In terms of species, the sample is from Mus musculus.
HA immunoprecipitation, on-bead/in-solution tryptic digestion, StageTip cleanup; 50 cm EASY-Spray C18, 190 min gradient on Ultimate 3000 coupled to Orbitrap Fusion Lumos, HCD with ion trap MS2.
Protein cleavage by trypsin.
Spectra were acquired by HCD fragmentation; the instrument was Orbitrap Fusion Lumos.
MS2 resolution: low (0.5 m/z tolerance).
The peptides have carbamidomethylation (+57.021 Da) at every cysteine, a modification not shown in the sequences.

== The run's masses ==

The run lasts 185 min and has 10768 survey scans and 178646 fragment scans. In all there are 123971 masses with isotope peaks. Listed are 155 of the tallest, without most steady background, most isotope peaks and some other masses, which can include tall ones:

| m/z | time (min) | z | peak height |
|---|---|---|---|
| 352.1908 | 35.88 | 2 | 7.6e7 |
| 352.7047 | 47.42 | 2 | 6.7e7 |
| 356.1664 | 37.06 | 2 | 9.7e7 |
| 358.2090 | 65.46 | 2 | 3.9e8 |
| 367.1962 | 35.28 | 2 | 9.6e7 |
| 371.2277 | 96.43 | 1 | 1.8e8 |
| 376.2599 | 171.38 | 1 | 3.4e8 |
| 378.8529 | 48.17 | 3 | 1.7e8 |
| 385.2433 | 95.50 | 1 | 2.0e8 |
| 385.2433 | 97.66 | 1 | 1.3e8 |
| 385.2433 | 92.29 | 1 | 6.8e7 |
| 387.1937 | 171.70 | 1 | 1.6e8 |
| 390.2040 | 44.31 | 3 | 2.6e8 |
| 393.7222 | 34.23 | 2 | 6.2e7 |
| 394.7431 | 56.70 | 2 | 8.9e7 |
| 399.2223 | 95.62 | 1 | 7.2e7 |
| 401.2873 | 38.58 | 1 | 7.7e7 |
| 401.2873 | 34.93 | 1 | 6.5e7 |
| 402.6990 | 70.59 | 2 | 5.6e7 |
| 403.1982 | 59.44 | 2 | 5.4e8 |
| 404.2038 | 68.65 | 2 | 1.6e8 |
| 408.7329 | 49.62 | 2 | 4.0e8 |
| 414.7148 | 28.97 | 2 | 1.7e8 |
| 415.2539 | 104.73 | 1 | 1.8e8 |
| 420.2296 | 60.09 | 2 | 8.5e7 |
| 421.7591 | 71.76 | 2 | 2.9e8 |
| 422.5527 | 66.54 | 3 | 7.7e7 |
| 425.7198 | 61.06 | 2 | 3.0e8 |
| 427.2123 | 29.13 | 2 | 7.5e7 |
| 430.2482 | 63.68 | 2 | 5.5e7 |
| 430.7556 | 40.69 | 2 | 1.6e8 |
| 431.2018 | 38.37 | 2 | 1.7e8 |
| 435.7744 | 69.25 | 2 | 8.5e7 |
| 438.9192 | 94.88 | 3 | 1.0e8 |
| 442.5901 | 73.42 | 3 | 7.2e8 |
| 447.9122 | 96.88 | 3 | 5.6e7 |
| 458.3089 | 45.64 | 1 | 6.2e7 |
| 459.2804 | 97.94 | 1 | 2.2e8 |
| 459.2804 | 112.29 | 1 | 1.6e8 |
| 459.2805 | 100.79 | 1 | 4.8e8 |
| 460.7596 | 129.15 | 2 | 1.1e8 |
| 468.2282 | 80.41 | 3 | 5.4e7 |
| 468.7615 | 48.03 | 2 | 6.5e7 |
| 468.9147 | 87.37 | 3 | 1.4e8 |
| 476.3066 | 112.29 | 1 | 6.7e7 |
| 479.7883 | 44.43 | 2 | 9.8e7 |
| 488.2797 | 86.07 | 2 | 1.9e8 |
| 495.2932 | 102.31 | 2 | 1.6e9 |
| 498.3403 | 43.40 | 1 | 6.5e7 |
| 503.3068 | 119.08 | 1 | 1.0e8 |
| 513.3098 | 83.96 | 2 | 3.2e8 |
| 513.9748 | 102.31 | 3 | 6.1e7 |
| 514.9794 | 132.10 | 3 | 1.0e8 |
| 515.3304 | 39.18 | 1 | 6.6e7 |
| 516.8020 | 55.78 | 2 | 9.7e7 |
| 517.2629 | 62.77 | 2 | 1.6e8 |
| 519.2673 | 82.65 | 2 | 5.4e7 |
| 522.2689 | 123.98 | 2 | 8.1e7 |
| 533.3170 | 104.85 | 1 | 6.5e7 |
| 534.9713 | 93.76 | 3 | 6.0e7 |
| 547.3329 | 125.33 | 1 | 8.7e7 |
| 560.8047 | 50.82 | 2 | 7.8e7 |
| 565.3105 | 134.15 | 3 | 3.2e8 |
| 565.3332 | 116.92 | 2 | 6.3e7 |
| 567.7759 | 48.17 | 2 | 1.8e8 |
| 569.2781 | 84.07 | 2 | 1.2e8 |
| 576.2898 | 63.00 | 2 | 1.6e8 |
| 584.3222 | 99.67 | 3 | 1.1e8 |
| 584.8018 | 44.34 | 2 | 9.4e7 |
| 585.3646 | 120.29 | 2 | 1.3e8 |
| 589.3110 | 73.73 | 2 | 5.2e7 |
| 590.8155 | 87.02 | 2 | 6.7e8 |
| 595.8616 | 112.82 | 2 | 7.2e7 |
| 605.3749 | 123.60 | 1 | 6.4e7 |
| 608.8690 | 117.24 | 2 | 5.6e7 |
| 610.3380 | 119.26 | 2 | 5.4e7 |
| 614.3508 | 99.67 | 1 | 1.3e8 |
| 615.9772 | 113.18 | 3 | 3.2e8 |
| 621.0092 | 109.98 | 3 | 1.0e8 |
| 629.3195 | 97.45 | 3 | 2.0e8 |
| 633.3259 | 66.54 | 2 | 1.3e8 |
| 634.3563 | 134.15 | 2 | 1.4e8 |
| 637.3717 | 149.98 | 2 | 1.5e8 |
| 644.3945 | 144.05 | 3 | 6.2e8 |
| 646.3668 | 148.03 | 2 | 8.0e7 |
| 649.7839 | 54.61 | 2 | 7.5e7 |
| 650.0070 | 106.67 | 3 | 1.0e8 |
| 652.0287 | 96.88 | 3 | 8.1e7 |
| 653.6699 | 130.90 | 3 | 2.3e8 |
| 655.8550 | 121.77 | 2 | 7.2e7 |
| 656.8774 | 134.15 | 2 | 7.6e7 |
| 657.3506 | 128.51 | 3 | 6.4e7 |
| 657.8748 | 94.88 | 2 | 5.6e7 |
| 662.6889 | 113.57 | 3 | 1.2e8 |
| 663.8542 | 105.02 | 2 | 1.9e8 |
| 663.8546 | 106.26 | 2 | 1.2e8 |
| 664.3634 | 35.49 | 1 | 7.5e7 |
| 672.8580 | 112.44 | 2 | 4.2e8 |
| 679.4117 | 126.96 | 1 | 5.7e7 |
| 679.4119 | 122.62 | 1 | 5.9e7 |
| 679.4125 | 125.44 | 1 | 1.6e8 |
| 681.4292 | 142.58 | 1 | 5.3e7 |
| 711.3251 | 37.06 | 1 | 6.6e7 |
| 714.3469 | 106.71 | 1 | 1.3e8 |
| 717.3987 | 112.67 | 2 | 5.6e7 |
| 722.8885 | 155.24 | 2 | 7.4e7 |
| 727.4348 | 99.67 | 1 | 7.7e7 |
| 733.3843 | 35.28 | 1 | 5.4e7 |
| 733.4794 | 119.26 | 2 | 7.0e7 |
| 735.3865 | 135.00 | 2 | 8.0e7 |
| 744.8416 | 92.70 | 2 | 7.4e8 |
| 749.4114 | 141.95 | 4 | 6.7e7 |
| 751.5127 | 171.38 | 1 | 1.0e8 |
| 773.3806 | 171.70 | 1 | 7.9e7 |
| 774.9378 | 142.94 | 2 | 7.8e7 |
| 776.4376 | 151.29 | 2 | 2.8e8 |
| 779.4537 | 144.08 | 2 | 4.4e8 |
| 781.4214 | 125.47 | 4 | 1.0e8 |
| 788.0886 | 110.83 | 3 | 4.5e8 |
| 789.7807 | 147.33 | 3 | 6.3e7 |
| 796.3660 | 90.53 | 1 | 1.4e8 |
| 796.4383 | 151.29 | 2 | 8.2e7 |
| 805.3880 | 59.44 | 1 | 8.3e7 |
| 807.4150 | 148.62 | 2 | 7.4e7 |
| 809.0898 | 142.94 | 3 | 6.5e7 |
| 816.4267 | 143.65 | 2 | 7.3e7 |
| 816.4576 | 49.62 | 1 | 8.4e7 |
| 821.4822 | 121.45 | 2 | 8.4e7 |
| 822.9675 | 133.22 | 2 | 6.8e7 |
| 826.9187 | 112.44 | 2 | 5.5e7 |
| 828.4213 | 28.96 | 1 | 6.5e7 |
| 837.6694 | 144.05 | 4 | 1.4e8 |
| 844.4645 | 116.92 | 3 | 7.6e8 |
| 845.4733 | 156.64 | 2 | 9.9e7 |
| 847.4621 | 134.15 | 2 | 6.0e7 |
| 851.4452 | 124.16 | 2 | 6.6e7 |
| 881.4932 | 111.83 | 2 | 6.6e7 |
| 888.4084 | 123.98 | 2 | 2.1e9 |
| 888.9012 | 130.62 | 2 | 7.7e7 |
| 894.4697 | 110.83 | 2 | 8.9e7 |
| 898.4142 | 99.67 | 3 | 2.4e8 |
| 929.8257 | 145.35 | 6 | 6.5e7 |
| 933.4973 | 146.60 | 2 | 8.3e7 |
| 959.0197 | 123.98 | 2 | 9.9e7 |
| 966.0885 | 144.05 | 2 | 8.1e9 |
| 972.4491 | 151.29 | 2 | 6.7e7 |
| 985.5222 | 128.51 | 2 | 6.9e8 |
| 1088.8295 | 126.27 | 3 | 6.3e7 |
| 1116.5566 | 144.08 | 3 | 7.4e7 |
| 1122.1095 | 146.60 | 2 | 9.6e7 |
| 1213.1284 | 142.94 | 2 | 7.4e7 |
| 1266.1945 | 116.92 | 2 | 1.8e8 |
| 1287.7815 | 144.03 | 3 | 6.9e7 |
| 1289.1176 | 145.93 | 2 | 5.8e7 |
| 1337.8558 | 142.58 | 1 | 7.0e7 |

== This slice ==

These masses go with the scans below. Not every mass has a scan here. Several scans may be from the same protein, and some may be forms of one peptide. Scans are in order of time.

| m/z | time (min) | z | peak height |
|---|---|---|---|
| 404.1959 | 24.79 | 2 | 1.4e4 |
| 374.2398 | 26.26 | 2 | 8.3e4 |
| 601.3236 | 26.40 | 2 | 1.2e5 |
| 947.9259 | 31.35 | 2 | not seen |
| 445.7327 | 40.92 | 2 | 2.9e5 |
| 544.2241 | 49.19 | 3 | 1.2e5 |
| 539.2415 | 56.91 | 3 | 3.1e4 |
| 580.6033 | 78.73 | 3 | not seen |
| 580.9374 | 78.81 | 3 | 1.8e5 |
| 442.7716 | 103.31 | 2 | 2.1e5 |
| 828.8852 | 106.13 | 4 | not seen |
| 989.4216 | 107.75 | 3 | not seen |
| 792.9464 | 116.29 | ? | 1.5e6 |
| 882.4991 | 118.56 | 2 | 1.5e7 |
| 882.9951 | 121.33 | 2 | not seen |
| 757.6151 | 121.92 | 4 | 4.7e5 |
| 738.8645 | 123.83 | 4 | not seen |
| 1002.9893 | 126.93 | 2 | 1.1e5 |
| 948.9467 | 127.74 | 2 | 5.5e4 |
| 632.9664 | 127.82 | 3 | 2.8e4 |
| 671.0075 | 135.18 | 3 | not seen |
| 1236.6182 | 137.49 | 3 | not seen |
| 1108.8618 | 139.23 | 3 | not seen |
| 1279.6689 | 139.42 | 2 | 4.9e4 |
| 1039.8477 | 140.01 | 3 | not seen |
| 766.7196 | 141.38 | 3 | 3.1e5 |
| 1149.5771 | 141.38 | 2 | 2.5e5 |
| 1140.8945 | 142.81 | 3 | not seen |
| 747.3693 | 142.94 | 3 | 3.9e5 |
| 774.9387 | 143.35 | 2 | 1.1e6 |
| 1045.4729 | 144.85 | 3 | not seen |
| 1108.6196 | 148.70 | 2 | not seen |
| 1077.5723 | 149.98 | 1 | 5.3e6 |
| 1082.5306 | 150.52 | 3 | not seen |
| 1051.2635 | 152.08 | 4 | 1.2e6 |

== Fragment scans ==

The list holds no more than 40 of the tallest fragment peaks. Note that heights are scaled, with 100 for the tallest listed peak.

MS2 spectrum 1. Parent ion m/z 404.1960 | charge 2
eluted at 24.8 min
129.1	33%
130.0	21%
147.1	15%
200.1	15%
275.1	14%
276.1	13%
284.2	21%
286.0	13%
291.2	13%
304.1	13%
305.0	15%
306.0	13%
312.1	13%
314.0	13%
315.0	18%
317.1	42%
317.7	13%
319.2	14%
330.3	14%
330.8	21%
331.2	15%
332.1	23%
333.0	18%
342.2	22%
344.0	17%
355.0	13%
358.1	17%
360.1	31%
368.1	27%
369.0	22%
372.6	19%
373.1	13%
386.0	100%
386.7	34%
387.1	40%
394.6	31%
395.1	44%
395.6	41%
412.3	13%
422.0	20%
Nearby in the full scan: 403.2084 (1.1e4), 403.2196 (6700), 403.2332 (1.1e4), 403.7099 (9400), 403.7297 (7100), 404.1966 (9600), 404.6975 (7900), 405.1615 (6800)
Likeliest peptide: KACMLGQ (0.75)
Peak annotations: 147.1 is y1; 317.1 is y3; 200.1 is b2; 360.1 is b3; 129.1 is y1-H2O; 332.1 is a3; 395.1 is prec-H2O^2+

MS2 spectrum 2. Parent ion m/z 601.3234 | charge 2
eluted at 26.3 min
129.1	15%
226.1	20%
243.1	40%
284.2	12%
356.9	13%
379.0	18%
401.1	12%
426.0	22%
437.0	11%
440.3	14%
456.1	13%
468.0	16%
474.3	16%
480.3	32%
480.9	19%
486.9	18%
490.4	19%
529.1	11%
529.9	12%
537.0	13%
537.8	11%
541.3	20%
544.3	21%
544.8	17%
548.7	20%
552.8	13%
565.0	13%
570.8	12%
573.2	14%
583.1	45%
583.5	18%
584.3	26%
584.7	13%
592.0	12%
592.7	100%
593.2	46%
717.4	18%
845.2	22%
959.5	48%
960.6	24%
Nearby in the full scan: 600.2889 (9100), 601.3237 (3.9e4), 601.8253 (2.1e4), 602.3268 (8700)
Likeliest peptide: no confident match

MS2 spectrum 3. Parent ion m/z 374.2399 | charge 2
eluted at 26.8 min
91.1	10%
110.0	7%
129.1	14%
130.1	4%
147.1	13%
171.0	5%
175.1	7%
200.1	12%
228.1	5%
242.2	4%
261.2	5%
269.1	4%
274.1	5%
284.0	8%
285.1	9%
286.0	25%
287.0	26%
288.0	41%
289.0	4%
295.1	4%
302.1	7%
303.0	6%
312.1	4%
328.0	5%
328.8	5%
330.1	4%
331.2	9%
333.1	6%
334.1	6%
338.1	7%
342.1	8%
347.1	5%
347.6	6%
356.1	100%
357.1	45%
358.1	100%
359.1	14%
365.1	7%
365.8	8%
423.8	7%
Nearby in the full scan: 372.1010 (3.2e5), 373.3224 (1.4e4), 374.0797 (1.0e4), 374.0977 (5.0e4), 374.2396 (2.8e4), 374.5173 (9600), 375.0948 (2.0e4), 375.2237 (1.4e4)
Likeliest peptide: no peptide assigned

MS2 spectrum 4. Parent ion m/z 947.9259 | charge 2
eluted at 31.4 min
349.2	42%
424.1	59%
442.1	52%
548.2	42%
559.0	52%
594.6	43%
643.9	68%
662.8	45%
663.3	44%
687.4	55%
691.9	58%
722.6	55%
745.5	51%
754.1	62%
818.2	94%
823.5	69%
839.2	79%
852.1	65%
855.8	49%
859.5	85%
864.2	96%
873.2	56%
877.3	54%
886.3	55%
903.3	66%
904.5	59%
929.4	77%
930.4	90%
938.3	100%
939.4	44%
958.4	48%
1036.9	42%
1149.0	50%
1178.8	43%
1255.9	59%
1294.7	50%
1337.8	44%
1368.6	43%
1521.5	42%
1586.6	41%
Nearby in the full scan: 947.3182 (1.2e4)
Likeliest peptide: none found

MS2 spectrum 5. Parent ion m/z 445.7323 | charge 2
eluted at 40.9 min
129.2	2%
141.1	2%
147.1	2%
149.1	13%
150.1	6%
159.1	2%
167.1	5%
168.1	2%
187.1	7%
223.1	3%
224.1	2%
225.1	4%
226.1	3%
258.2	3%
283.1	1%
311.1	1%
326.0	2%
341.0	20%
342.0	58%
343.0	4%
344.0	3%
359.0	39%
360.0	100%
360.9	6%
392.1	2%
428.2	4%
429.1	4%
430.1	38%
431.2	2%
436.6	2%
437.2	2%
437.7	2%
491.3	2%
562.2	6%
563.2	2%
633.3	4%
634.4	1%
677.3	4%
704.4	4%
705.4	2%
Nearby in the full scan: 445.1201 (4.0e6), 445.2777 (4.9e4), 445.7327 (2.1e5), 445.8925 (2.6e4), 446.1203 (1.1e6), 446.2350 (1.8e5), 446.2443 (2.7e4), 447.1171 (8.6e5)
Likeliest peptide: ADAAAVSASK (0.90)
Peak annotations: 147.1 is y1; 562.2 is y6; 633.3 is y7; 704.4 is y8; 187.1 is b2; 258.2 is b3; 129.2 is y1-H2O; 563.2 is y6 13C; 634.4 is y7 13C; 705.4 is y8 13C

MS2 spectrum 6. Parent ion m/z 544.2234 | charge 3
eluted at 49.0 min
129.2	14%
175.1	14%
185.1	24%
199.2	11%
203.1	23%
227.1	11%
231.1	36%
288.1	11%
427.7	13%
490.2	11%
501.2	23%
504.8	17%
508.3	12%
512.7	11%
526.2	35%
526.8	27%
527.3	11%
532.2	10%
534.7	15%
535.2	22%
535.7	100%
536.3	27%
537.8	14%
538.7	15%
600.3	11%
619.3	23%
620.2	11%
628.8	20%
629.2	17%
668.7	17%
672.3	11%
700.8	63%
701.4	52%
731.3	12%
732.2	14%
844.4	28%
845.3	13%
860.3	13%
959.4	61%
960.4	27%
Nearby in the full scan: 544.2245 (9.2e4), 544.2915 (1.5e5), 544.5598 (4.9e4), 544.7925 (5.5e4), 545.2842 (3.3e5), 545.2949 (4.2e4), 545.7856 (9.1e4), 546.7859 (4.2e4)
Likeliest peptide: DDGSTM[Oxidation]M[Oxidation]EIDGDKGK (0.90)
Peak annotations: 619.3 is y6; 504.8 is y9^2+; 628.8 is y11^2+; 672.3 is y12^2+; 700.8 is y13^2+; 231.1 is b2; 288.1 is b3; 129.2 is y1-H2O; 203.1 is a2; 620.2 is y6 13C

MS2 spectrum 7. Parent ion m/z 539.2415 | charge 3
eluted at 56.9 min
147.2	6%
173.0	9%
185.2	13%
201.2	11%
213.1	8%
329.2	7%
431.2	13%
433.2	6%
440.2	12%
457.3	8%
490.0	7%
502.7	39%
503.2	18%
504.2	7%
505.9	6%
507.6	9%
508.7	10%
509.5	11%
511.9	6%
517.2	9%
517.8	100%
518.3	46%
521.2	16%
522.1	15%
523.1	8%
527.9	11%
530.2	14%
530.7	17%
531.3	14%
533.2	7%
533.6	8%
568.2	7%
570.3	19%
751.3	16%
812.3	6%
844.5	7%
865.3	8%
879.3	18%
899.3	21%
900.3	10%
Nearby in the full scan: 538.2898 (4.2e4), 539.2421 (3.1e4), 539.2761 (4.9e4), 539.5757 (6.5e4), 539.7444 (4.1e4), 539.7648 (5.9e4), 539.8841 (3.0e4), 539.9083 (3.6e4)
Likeliest peptide: KAEQLM[Oxidation]SDENCFK (0.90)
Peak annotations: 147.2 is y1; 568.2 is y4; 812.3 is y6; 899.3 is y7; 329.2 is b3; 457.3 is b4; 570.3 is b5; 440.2 is b4-NH3; 900.3 is y7 13C

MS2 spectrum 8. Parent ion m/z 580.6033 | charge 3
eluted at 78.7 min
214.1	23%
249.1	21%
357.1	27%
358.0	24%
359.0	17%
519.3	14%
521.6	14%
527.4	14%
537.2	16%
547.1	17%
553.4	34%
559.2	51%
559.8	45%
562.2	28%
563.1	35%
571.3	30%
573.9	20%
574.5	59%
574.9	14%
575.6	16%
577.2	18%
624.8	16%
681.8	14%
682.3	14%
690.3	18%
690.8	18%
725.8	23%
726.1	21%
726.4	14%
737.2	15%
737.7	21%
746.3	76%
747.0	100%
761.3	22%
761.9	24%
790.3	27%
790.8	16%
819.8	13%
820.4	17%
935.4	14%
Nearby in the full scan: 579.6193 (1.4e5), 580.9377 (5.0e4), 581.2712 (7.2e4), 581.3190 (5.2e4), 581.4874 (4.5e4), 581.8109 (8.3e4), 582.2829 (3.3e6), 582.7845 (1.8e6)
Likeliest peptide: TM[Oxidation]ENVESLDKLECR (0.99)
Peak annotations: 577.2 is y4; 820.4 is y6; 624.8 is y10^2+; 681.8 is y11^2+; 746.3 is y12^2+; 819.8 is y13^2+; 547.1 is y13^3+; 249.1 is b2; 559.2 is y4-H2O

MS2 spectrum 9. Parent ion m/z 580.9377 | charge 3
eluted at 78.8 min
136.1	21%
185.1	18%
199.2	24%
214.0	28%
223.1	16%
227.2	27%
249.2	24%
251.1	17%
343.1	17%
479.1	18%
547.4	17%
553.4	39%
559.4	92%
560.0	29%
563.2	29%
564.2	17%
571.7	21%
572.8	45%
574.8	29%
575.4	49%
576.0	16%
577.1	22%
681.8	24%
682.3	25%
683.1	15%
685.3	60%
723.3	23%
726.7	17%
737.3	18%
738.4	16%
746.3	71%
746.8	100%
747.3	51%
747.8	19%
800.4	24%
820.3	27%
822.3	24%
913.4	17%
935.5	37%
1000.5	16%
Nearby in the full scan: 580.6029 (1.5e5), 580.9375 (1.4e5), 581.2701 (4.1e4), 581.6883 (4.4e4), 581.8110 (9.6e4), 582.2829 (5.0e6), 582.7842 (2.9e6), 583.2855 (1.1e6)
Likeliest peptide: TM[Oxidation]ENVESLDKLECR as its M+1 isotope (0.60)
Peak annotations: 577.1 is y4; 820.3 is y6; 575.4 is y9^2+; 682.3 is y11^2+; 746.8 is y12^2+; 249.2 is b2; 737.3 is y12-H2O^2+; 563.2 is a5; 574.8 is prec-H2O^3+

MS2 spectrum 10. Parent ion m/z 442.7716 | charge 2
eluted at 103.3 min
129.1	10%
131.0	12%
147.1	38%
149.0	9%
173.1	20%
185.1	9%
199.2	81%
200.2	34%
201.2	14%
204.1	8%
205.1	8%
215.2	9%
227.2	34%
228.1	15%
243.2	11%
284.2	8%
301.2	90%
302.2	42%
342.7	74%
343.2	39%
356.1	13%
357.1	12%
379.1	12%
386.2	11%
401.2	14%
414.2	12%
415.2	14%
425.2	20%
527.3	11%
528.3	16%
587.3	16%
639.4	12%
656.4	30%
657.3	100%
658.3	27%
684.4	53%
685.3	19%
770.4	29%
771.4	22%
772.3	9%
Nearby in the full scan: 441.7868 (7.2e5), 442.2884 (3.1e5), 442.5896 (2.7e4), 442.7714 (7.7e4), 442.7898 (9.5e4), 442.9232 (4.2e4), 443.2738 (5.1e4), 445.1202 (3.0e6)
Likeliest peptide: no confident match

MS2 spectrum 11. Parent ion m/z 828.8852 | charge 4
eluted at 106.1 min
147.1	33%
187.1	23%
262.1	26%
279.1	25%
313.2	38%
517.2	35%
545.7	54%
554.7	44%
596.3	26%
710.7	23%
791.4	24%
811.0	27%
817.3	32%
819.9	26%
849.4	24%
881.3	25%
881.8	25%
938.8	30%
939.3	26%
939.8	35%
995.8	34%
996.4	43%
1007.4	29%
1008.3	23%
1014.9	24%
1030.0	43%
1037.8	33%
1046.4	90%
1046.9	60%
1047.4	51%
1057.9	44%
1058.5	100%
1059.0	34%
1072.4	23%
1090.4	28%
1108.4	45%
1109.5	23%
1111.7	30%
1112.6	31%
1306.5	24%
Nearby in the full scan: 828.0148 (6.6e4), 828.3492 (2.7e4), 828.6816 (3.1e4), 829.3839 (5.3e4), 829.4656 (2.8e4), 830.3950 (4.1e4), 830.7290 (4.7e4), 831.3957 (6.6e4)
Likeliest peptide: MM[Oxidation]VDKDGDVTITNDGATILSM[Dioxidation]MDVDHQIAK (0.20) or M[Oxidation]MVDKDGDVTITNDGATILSMM[Dioxidation]DVDHQIAK (0.10) or M[Oxidation]MVDKDGDVTITNDGATILSM[Dioxidation]MDVDHQIAK (0.05)
Peak annotations (top candidate): 147.1 is y1; 596.3 is y5; 1306.5 is y11; 710.7 is y12^2+; 817.3 is y14^2+; 881.3 is y16^2+; 939.3 is y17^2+; 996.4 is y18^2+; 1046.4 is y19^2+; 279.1 is b2; 1007.4 is b9; 1108.4 is b10; 554.7 is b10^2+; 313.2 is y3-H2O; 1090.4 is b10-H2O; 1008.3 is b9 13C; 1109.5 is b10 13C

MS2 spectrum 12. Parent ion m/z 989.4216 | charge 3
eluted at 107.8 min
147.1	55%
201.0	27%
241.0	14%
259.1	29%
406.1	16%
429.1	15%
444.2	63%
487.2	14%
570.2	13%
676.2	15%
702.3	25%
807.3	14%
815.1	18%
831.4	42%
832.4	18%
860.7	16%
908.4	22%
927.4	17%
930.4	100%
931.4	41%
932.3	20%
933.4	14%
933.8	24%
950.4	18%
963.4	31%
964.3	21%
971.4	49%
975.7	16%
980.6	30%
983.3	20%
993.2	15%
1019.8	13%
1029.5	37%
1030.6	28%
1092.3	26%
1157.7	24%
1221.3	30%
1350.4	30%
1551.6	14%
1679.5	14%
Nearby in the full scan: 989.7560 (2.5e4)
Likeliest peptide: AEVEEEM[Oxidation]EEEEAEEEQVVEEEPTVK as its M+1 isotope (0.99)
Peak annotations: 147.1 is y1; 444.2 is y4; 702.3 is y6; 831.4 is y7; 930.4 is y8; 1029.5 is y9; 1157.7 is y10; 201.0 is b2; 429.1 is b4; 963.4 is b8; 1092.3 is b9; 1221.3 is b10; 1350.4 is b11; 1679.5 is b14; 983.3 is prec-H2O^3+; 832.4 is y7 13C; 931.4 is y8 13C; 964.3 is b8 13C; 1030.6 is y9 13C

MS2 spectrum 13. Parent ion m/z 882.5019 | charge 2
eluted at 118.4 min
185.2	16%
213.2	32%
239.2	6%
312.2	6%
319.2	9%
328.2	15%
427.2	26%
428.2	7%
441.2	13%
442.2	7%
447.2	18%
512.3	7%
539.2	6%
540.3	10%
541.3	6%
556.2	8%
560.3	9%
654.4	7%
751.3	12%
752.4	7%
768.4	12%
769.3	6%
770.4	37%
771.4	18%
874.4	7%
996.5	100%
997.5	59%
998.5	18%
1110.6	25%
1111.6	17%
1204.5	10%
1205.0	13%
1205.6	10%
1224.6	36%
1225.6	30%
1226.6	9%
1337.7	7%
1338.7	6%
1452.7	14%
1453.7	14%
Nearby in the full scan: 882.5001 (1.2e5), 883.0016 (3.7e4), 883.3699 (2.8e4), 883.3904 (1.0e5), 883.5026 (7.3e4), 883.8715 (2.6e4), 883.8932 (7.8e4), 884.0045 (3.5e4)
Likeliest peptide: VLVDINNPEPLIQTAK (0.99)
Peak annotations: 319.2 is y3; 447.2 is y4; 560.3 is y5; 770.4 is y7; 996.5 is y9; 1110.6 is y10; 1224.6 is y11; 1337.7 is y12; 1452.7 is y13; 213.2 is b2; 312.2 is b3; 427.2 is b4; 540.3 is b5; 654.4 is b6; 768.4 is b7; 1204.5 is b11; 441.2 is y8-H2O^2+; 751.3 is b7-NH3; 185.2 is a2; 512.3 is a5; 874.4 is prec-NH3^2+; 428.2 is b4 13C; 769.3 is b7 13C; 771.4 is y7 13C; 997.5 is y9 13C; 1111.6 is y10 13C; 1225.6 is y11 13C; 1338.7 is y12 13C; 1453.7 is y13 13C

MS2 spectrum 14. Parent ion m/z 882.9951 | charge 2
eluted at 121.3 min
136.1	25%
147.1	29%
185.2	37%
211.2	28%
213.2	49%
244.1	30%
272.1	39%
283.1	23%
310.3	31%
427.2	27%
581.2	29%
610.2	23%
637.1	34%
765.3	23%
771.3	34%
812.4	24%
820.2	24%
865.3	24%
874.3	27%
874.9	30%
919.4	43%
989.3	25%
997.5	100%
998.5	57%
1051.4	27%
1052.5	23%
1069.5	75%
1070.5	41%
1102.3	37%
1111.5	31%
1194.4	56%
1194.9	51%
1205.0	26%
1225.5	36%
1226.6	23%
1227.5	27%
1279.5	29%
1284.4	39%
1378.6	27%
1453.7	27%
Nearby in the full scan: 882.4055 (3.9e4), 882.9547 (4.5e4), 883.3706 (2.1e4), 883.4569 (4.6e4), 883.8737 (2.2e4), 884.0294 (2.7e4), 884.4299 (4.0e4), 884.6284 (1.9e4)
Likeliest peptide: VLVDINNPEPLIQ[Deamidated]TAK (0.90)
Peak annotations: 147.1 is y1; 771.3 is y7; 997.5 is y9; 1111.5 is y10; 1225.5 is y11; 1453.7 is y13; 213.2 is b2; 427.2 is b4; 865.3 is b8; 185.2 is a2; 874.9 is prec-NH3^2+; 998.5 is y9 13C; 1226.6 is y11 13C

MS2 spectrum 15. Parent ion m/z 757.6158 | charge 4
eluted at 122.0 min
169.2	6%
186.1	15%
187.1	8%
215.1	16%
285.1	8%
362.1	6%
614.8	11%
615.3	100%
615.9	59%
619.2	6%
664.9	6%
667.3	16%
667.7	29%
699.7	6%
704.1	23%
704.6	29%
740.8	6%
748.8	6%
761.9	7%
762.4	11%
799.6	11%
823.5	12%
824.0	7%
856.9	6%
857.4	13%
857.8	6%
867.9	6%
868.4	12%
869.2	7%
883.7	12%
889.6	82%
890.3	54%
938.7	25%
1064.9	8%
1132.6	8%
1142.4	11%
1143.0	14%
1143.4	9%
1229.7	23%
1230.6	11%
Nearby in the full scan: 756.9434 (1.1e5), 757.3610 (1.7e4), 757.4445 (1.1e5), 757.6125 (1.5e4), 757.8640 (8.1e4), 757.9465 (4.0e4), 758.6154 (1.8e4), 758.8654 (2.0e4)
Likeliest peptide: VDFPTAIGVVLERDDGSTM[Oxidation]M[Oxidation]EIDGDKGK (0.90)
Peak annotations: 619.2 is y6; 1064.9 is y19^2+; 1143.0 is y21^2+; 762.4 is y21^3+; 823.5 is y23^3+; 857.4 is y24^3+; 889.6 is y25^3+; 938.7 is y26^3+; 215.1 is b2; 362.1 is b3; 699.7 is b13^2+; 186.1 is y2-H2O; 704.1 is y19-H2O^3+

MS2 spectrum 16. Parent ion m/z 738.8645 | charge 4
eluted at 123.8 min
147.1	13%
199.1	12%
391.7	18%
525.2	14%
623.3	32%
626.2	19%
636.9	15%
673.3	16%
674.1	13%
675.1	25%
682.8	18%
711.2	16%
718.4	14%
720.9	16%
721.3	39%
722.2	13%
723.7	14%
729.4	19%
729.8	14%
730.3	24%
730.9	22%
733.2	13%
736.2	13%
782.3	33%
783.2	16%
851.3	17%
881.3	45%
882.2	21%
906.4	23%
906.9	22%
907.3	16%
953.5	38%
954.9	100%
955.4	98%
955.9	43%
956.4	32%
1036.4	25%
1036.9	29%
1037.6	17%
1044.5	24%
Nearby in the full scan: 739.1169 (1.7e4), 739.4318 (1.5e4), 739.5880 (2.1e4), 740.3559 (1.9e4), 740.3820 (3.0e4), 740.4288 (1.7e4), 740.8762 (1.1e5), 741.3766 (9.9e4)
Likeliest peptide: VGHCTNIVYPPCDVQTFLDIPLHEK (0.90)
Peak annotations: 147.1 is y1; 623.3 is y5; 736.2 is y6; 851.3 is y7; 720.9 is y12^2+; 906.4 is y15^2+; 954.9 is y16^2+; 636.9 is y16^3+; 1036.9 is y17^2+; 782.3 is b7; 391.7 is b7^2+; 881.3 is b8; 1044.5 is b9; 718.4 is y6-H2O; 783.2 is b7 13C; 882.2 is b8 13C

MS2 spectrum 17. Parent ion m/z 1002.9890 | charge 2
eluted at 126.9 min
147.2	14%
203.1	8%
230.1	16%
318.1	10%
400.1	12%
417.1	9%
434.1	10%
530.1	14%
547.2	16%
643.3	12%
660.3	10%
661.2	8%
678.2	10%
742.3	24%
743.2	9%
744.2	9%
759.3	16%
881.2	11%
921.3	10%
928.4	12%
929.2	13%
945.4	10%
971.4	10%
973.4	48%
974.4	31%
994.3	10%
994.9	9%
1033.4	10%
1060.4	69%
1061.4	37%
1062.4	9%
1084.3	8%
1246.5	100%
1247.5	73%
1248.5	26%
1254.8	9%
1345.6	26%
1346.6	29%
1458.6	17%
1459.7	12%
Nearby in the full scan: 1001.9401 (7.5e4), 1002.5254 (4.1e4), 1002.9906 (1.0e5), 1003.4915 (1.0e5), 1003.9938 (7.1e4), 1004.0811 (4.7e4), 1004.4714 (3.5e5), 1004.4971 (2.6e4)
Likeliest peptide: DNLGM[Oxidation]LVWSPNQSLSEAK (0.99)
Peak annotations: 147.2 is y1; 434.1 is y4; 973.4 is y9; 1060.4 is y10; 1246.5 is y11; 1345.6 is y12; 230.1 is b2; 400.1 is b4; 660.3 is b6; 759.3 is b7; 945.4 is b8; 417.1 is y4-NH3; 530.1 is b5-NH3; 643.3 is b6-NH3; 742.3 is b7-NH3; 928.4 is b8-NH3; 547.2 is b5 or y5; 1458.6 is y13 or b13; 994.9 is prec-NH3^2+; 743.2 is b7-NH3 13C; 974.4 is y9 13C; 1061.4 is y10 13C; 1247.5 is y11 13C

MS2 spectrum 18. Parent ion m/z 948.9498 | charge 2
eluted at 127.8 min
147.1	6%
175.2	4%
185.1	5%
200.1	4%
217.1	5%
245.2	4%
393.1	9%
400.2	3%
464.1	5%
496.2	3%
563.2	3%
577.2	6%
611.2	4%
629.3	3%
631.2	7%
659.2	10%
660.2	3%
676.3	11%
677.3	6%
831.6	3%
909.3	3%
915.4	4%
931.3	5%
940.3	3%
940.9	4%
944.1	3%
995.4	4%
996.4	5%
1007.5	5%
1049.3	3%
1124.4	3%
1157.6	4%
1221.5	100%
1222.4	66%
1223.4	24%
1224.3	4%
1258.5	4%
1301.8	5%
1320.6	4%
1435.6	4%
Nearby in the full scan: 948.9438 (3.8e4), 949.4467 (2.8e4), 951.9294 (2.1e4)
Likeliest peptide: ALYDNVPECAEELAFR (0.90)
Peak annotations: 175.2 is y1; 393.1 is y3; 995.4 is y8; 1124.4 is y9; 1221.5 is y10; 611.2 is y10^2+; 1320.6 is y11; 185.1 is b2; 577.2 is b5; 676.3 is b6; 659.2 is b6-NH3; 660.2 is b6-NH3 13C; 677.3 is b6 13C; 1222.4 is y10 13C

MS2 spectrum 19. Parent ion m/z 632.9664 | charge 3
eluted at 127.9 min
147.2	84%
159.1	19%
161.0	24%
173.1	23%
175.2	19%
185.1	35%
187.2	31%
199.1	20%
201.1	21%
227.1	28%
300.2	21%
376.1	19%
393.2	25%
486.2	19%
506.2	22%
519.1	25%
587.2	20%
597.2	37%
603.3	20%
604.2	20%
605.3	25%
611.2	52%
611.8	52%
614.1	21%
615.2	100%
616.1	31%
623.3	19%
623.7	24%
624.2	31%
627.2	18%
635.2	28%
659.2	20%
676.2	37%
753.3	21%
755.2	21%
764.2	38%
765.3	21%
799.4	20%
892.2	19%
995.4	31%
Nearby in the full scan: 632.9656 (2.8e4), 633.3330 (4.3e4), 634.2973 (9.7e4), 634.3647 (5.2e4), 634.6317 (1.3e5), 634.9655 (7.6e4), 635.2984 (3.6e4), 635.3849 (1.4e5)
The same neutral mass as scan 18, at another charge and at about the same time. Shared peaks include scan 18's b2, b6, y1, y3 and y8.
Likeliest peptide: ALYDNVPECAEELAFR (0.99)
Peak annotations: 175.2 is y1; 393.2 is y3; 506.2 is y4; 635.2 is y5; 764.2 is y6; 995.4 is y8; 611.8 is y10^2+; 185.1 is b2; 676.2 is b6; 376.1 is y3-NH3; 659.2 is b6-NH3; 627.2 is prec-H2O^3+; 765.3 is y6 13C

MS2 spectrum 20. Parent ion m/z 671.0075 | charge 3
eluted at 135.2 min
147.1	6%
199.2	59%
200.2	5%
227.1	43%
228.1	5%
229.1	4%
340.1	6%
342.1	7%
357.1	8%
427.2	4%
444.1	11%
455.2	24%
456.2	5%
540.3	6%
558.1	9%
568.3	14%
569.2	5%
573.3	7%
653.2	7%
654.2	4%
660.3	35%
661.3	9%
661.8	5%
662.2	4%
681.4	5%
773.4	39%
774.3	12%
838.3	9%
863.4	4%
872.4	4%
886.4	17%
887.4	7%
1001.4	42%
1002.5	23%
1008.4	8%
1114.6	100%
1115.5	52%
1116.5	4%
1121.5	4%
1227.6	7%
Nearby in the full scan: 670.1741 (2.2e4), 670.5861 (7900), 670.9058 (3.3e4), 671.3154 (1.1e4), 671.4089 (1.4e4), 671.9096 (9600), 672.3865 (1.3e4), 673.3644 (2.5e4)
Likeliest peptide: EGTIGDM[Oxidation]AVLGITESFQVK (0.90)
Peak annotations: 147.1 is y1; 838.3 is y7; 1008.4 is y9; 1121.5 is y10; 573.3 is b6; 357.1 is y3-NH3; 773.4 is b8-H2O; 872.4 is b9-H2O; 774.3 is b8-H2O 13C

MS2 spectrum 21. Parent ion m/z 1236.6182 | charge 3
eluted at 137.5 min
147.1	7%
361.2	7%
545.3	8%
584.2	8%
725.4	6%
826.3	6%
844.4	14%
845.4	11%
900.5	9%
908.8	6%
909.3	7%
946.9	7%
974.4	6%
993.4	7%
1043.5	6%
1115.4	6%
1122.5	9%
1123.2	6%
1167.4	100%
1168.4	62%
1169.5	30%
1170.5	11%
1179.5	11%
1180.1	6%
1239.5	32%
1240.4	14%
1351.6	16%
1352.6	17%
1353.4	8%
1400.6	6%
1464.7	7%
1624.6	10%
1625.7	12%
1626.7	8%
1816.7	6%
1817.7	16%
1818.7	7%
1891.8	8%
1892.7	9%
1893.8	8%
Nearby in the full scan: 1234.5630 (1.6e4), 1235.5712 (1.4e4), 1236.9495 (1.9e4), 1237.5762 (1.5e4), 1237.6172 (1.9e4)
Likeliest peptide: SKVETPTTPSSPSTPTFAPAVCLLAPCYLTGDSVR (0.90)
Peak annotations: 361.2 is y3; 1167.4 is y10; 584.2 is y10^2+; 1351.6 is y12; 1464.7 is y13; 1624.6 is y14; 1891.8 is y17; 946.9 is y17^2+; 545.3 is b5; 844.4 is b8; 1115.4 is b11; 1400.6 is b14; 1816.7 is b18; 909.3 is b18^2+; 993.4 is b20^2+; 1122.5 is b22^2+; 1179.5 is b23^2+; 1239.5 is y23-H2O^2+; 725.4 is b7-H2O; 826.3 is b8-H2O; 1168.4 is y10 13C; 1625.7 is y14 13C; 1892.7 is y17 13C

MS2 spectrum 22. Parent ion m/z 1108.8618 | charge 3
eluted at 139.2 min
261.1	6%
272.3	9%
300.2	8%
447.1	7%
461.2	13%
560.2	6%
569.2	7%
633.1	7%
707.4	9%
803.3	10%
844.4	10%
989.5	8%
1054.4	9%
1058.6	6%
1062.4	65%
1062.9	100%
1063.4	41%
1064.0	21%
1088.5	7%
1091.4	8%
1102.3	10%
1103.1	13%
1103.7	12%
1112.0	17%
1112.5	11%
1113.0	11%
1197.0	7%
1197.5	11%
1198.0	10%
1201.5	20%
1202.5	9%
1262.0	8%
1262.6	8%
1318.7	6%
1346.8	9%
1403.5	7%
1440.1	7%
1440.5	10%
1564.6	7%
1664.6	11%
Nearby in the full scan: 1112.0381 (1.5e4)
Likeliest peptide: WLM[Oxidation]GEGLEGLVPCTTTCDTETLHFVSINK (0.99)
Peak annotations: 261.1 is y2; 461.2 is y4; 560.2 is y5; 707.4 is y6; 844.4 is y7; 1058.6 is y9; 1403.5 is y12; 1664.6 is y14; 1062.9 is y18^2+; 1112.0 is y19^2+; 1197.5 is y21^2+; 1262.0 is y22^2+; 1346.8 is y24^2+; 1440.1 is y26^2+; 300.2 is b2; 447.1 is b3; 633.1 is b5; 803.3 is b7; 989.5 is b9; 1102.3 is b10; 1201.5 is b11; 1440.5 is b13-H2O; 1202.5 is b11 13C

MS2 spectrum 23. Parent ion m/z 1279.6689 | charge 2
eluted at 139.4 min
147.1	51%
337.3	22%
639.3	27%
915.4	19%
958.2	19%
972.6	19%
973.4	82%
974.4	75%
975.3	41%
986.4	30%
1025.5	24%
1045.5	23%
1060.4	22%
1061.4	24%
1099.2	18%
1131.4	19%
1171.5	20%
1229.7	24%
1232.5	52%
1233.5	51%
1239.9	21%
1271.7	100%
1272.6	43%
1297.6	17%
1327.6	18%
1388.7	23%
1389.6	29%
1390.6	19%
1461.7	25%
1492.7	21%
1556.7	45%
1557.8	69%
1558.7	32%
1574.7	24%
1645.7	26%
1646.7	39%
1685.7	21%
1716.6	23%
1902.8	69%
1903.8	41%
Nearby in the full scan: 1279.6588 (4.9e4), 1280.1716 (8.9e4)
Likeliest peptide: AGQTVTVWAANAGVTASPPTDLIW[Trp->Kynurenin]K (0.35)
Peak annotations: 147.1 is y1; 337.3 is y2; 973.4 is y8; 1060.4 is y9; 1131.4 is y10; 1232.5 is y11; 1388.7 is y13; 1556.7 is y15-NH3; 639.3 is b7-H2O; 1233.5 is y11 13C

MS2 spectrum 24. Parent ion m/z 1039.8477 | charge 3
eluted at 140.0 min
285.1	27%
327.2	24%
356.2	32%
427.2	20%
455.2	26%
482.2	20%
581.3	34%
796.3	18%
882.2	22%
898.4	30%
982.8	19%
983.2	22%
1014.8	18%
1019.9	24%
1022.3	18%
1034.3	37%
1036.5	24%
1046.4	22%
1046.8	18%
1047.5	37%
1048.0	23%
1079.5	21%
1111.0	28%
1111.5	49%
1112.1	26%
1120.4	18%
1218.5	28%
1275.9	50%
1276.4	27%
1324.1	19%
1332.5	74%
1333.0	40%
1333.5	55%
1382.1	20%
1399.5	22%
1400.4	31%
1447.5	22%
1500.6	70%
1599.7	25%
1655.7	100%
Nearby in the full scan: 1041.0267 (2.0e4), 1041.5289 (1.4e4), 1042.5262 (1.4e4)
Likeliest peptide: VGQAVLDTLEGALSAGDM[Oxidation]ATAPTHYLEAGSR (0.90)
Peak annotations: 882.2 is y17^2+; 982.8 is y19^2+; 1046.4 is y21^2+; 1111.5 is y22^2+; 1218.5 is y24^2+; 1275.9 is y25^2+; 1332.5 is y26^2+; 1382.1 is y27^2+; 285.1 is b3; 356.2 is b4; 455.2 is b5; 1400.4 is b28^2+; 427.2 is a5

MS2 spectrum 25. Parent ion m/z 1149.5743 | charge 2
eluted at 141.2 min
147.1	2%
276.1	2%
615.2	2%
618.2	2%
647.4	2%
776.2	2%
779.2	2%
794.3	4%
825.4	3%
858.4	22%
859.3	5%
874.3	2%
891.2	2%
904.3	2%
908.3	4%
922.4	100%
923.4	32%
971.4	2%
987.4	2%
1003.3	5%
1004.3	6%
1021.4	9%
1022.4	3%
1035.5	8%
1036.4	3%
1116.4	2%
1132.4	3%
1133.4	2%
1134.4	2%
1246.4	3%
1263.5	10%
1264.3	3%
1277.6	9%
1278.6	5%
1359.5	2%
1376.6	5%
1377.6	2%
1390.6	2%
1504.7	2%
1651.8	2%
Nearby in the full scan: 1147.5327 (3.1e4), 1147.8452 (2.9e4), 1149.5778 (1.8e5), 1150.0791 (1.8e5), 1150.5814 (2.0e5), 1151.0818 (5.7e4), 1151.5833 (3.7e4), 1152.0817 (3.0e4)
Likeliest peptide: ELFQEM[Oxidation]NIELIPPYM[Oxidation]IASK (0.99)
Peak annotations: 147.1 is y1; 825.4 is y7; 922.4 is y8; 1035.5 is y9; 1277.6 is y11; 1390.6 is y12; 1504.7 is y13; 1651.8 is y14; 794.3 is b6; 908.3 is b7; 1021.4 is b8; 1263.5 is b10; 1376.6 is b11; 904.3 is y8-H2O; 776.2 is b6-H2O; 891.2 is b7-NH3; 1003.3 is b8-H2O; 1004.3 is b8-NH3; 1132.4 is b9-H2O; 1246.4 is b10-NH3; 1359.5 is b11-NH3; 923.4 is y8 13C; 1022.4 is b8 13C; 1036.4 is y9 13C; 1264.3 is b10 13C; 1278.6 is y11 13C; 1377.6 is b11 13C

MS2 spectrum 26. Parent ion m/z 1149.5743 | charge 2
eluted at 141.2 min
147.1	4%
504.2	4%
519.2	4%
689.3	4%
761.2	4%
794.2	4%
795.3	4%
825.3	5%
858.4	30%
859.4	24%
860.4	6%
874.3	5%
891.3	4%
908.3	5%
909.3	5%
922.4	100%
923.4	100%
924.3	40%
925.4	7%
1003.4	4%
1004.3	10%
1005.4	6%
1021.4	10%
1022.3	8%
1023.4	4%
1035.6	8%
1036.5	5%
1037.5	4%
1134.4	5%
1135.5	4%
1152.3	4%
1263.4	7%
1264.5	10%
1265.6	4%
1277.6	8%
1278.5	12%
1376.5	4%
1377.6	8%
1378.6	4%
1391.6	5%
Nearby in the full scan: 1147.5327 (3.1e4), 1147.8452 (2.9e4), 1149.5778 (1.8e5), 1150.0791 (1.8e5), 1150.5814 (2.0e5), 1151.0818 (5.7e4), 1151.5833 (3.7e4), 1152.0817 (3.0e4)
Same precursor as scan 25 and at about the same time. Shared peaks include that scan's b8, b10, b11, y1, y7, y8, y9 and y11.
Likeliest peptide: ELFQEM[Oxidation]NIELIPPYM[Oxidation]IASK (0.90)
Peak annotations: 147.1 is y1; 825.3 is y7; 922.4 is y8; 1035.6 is y9; 1277.6 is y11; 794.2 is b6; 908.3 is b7; 1021.4 is b8; 1263.4 is b10; 1376.5 is b11; 891.3 is b7-NH3; 1003.4 is b8-H2O; 1004.3 is b8-NH3; 1005.4 is b8-NH3 13C; 1036.5 is y9 13C

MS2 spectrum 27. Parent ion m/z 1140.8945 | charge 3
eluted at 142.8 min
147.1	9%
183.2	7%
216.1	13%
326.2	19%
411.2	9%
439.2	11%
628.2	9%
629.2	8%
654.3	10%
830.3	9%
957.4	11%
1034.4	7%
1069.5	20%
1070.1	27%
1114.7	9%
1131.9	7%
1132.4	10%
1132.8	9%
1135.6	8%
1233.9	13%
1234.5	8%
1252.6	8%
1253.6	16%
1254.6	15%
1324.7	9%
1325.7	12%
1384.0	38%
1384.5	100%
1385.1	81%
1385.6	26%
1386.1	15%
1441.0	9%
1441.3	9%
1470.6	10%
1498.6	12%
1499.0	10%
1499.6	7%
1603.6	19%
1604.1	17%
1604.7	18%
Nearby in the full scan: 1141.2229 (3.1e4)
Likeliest peptide: SQPIDIPGFPVCHLNSPGTTTEDSELPGWLR (0.90)
Peak annotations: 628.2 is y5; 957.4 is y8; 830.3 is y15^2+; 1135.6 is y20^2+; 1233.9 is y22^2+; 1384.5 is y25^2+; 1441.0 is y26^2+; 1498.6 is y27^2+; 1603.6 is y29^2+; 1069.5 is y29^3+; 216.1 is b2; 654.3 is b6; 1034.4 is b10-H2O

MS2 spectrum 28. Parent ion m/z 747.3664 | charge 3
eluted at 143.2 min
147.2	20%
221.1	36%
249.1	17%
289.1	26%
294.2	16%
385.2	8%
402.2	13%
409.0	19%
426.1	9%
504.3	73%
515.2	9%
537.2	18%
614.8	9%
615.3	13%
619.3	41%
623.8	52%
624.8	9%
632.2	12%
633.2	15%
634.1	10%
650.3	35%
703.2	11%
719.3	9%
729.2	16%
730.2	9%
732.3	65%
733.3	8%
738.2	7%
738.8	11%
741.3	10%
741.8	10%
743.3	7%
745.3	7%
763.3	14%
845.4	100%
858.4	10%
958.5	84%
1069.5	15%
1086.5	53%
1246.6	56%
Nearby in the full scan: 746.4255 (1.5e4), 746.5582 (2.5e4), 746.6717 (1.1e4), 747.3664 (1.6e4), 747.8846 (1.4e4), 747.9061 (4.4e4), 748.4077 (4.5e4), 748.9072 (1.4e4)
Likeliest peptide: SMASKTPVGFIGLGNM[Oxidation]GNPM[Oxidation]AK (0.35) or SM[Oxidation]ASKTPVGFIGLGNMGNPM[Oxidation]AK (0.10)
Peak annotations (top candidate): 147.2 is y1; 633.2 is y6; 703.2 is b7; 402.2 is b8^2+; 504.3 is b10^2+; 615.3 is y6-H2O; 763.3 is y7-NH3; 741.3 is prec-H2O^3+

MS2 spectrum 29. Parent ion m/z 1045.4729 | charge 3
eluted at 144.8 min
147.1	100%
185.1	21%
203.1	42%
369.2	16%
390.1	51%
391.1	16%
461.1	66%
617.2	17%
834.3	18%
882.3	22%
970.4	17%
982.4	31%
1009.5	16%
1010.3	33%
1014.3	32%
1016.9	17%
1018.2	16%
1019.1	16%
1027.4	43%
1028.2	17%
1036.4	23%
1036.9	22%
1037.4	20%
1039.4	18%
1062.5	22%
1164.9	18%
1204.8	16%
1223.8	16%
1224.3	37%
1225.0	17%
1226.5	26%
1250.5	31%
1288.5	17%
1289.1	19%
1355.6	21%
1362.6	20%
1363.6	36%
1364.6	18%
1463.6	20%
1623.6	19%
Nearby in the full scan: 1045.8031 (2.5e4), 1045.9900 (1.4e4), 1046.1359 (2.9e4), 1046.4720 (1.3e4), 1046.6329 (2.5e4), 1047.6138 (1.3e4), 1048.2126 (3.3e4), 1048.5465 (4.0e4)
Likeliest peptide: [Acetyl]-M[Oxidation]EAAVGAPDGVDQGGVGPLEDETPM[Oxidation]DAYLR (0.90)
Peak annotations: 982.4 is y8; 1226.5 is y10; 1355.6 is y11; 1224.3 is y23^2+; 1288.5 is y25^2+; 390.1 is b3; 461.1 is b4; 617.2 is b6; 834.3 is b18^2+; 1250.5 is y24-H2O^2+; 882.3 is b9-H2O; 391.1 is b3 13C

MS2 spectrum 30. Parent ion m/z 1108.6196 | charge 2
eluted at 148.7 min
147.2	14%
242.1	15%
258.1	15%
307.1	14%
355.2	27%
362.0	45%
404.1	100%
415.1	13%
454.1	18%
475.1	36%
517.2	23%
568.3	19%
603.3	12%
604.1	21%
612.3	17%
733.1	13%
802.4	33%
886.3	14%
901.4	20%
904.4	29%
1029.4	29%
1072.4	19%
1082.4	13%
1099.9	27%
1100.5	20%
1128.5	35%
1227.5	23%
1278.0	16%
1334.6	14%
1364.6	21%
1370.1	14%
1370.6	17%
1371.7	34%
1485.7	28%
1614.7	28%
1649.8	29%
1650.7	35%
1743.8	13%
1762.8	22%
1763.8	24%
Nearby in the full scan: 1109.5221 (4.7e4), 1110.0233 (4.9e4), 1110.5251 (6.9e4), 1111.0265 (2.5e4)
Likeliest peptide: QLLVLGEVNELYLEQLQSK (0.90)
Peak annotations: 147.2 is y1; 362.0 is y3; 475.1 is y4; 603.3 is y5; 1364.6 is y11; 1649.8 is y14; 1762.8 is y15; 242.1 is b2; 355.2 is b3; 454.1 is b4; 1371.7 is b12; 1100.5 is prec-NH3^2+; 1650.7 is y14 13C; 1763.8 is y15 13C

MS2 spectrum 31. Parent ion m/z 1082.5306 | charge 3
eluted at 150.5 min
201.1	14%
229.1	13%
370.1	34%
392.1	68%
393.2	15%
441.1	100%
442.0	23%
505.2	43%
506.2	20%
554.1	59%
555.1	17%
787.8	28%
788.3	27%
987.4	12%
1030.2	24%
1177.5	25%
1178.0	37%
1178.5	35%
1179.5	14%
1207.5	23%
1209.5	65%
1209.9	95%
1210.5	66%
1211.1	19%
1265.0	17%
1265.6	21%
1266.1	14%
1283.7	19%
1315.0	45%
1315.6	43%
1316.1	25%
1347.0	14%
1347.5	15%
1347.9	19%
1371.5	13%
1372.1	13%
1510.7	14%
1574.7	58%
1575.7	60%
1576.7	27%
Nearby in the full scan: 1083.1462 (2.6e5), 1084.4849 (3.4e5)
Likeliest peptide: DLYLISQM[Oxidation]DSDQFVPIWTVANM[Oxidation]EEIKK (0.90)
Peak annotations: 1178.5 is y10; 1574.7 is y13; 787.8 is y13^2+; 1207.5 is y20^2+; 1315.0 is y22^2+; 1371.5 is y23^2+; 229.1 is b2; 392.1 is b3; 505.2 is b4; 370.1 is y3-H2O; 1347.5 is y11-NH3; 201.1 is a2; 393.2 is b3 13C; 1179.5 is y10 13C; 1575.7 is y13 13C

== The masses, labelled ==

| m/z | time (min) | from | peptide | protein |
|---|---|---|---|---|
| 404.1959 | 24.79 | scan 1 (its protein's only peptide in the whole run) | KACMLGQ (uncertain) | Gck, if the peptide is right (rests on one peptide) |
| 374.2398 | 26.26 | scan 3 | unlabelled | - |
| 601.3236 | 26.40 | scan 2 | unlabelled | - |
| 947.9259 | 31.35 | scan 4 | unlabelled | - |
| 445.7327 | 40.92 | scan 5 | ADAAAVSASK | a variant or close relative of Dut |
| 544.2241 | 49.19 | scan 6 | DDGSTM[Oxidation]M[Oxidation]EIDGDKGK | Actl6a |
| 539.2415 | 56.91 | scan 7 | KAEQLM[Oxidation]SDENCFK | Sin3a |
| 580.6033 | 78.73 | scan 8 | TM[Oxidation]ENVESLDKLECR | Sin3a |
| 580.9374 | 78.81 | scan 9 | TM[Oxidation]ENVESLDKLECR as its M+1 isotope (uncertain) | Sin3a, if the peptide is right |
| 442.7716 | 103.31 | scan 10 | unlabelled | - |
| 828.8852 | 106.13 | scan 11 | MM[Oxidation]VDKDGDVTITNDGATILSM[Dioxidation]MDVDHQIAK (only a guess) | Cct5, if the peptide is right |
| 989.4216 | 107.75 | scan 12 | AEVEEEM[Oxidation]EEEEAEEEQVVEEEPTVK as its M+1 isotope | Nop58 |
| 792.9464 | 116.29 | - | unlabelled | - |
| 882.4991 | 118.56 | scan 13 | VLVDINNPEPLIQTAK | Cct5 |
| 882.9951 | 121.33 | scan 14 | VLVDINNPEPLIQ[Deamidated]TAK | Cct5 |
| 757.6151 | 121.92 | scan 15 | VDFPTAIGVVLERDDGSTM[Oxidation]M[Oxidation]EIDGDKGK | Actl6a |
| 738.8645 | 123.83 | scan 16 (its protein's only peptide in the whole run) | VGHCTNIVYPPCDVQTFLDIPLHEK | Alg11 (rests on one peptide) |
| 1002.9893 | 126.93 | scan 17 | DNLGM[Oxidation]LVWSPNQSLSEAK | Rcor1 |
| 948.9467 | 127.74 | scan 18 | ALYDNVPECAEELAFR | Nedd9 |
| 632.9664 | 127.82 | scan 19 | ALYDNVPECAEELAFR | Nedd9 |
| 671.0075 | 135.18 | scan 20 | EGTIGDM[Oxidation]AVLGITESFQVK | Cct2 |
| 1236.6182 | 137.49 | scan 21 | SKVETPTTPSSPSTPTFAPAVCLLAPCYLTGDSVR | Tcea3 |
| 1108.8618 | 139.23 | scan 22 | WLM[Oxidation]GEGLEGLVPCTTTCDTETLHFVSINK | Sin3a |
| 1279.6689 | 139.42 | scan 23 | AGQTVTVWAANAGVTASPPTDLIW[Trp->Kynurenin]K (only a guess) | Lmnb1, if the peptide is right |
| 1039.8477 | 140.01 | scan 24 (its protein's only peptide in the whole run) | VGQAVLDTLEGALSAGDM[Oxidation]ATAPTHYLEAGSR | Tpgs1 (rests on one peptide) |
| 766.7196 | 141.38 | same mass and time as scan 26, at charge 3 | ELFQEM[Oxidation]NIELIPPYM[Oxidation]IASK | Actl6a |
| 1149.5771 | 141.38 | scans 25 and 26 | ELFQEM[Oxidation]NIELIPPYM[Oxidation]IASK | Actl6a |
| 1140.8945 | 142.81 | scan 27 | SQPIDIPGFPVCHLNSPGTTTEDSELPGWLR | Map3k5 |
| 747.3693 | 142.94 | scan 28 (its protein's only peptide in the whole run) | SMASKTPVGFIGLGNM[Oxidation]GNPM[Oxidation]AK (only a guess) | Hibadh, if the peptide is right (rests on one peptide) |
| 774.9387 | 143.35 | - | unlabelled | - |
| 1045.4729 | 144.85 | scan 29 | [Acetyl]-M[Oxidation]EAAVGAPDGVDQGGVGPLEDETPM[Oxidation]DAYLR | Otud4 |
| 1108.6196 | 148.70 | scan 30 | QLLVLGEVNELYLEQLQSK | Tsc1 |
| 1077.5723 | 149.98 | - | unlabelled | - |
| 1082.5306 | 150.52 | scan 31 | DLYLISQM[Oxidation]DSDQFVPIWTVANM[Oxidation]EEIKK | Larp4 |
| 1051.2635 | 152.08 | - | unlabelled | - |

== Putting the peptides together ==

- Scans 6, 15, 25 and 26: 3 peptides of Actin-like protein 6A (Actl6a, Q9Z2N8). These scans cover residues 35-62 and 208-226 of its 429 residues.
- Scans 7, 8 and 22: 3 peptides of Paired amphipathic helix protein Sin3a (Sin3a, Q60520). These scans cover residues 1054-1066, 1156-1169 and 1234-1262 of its 1274 residues. Scan 9 may belong here too.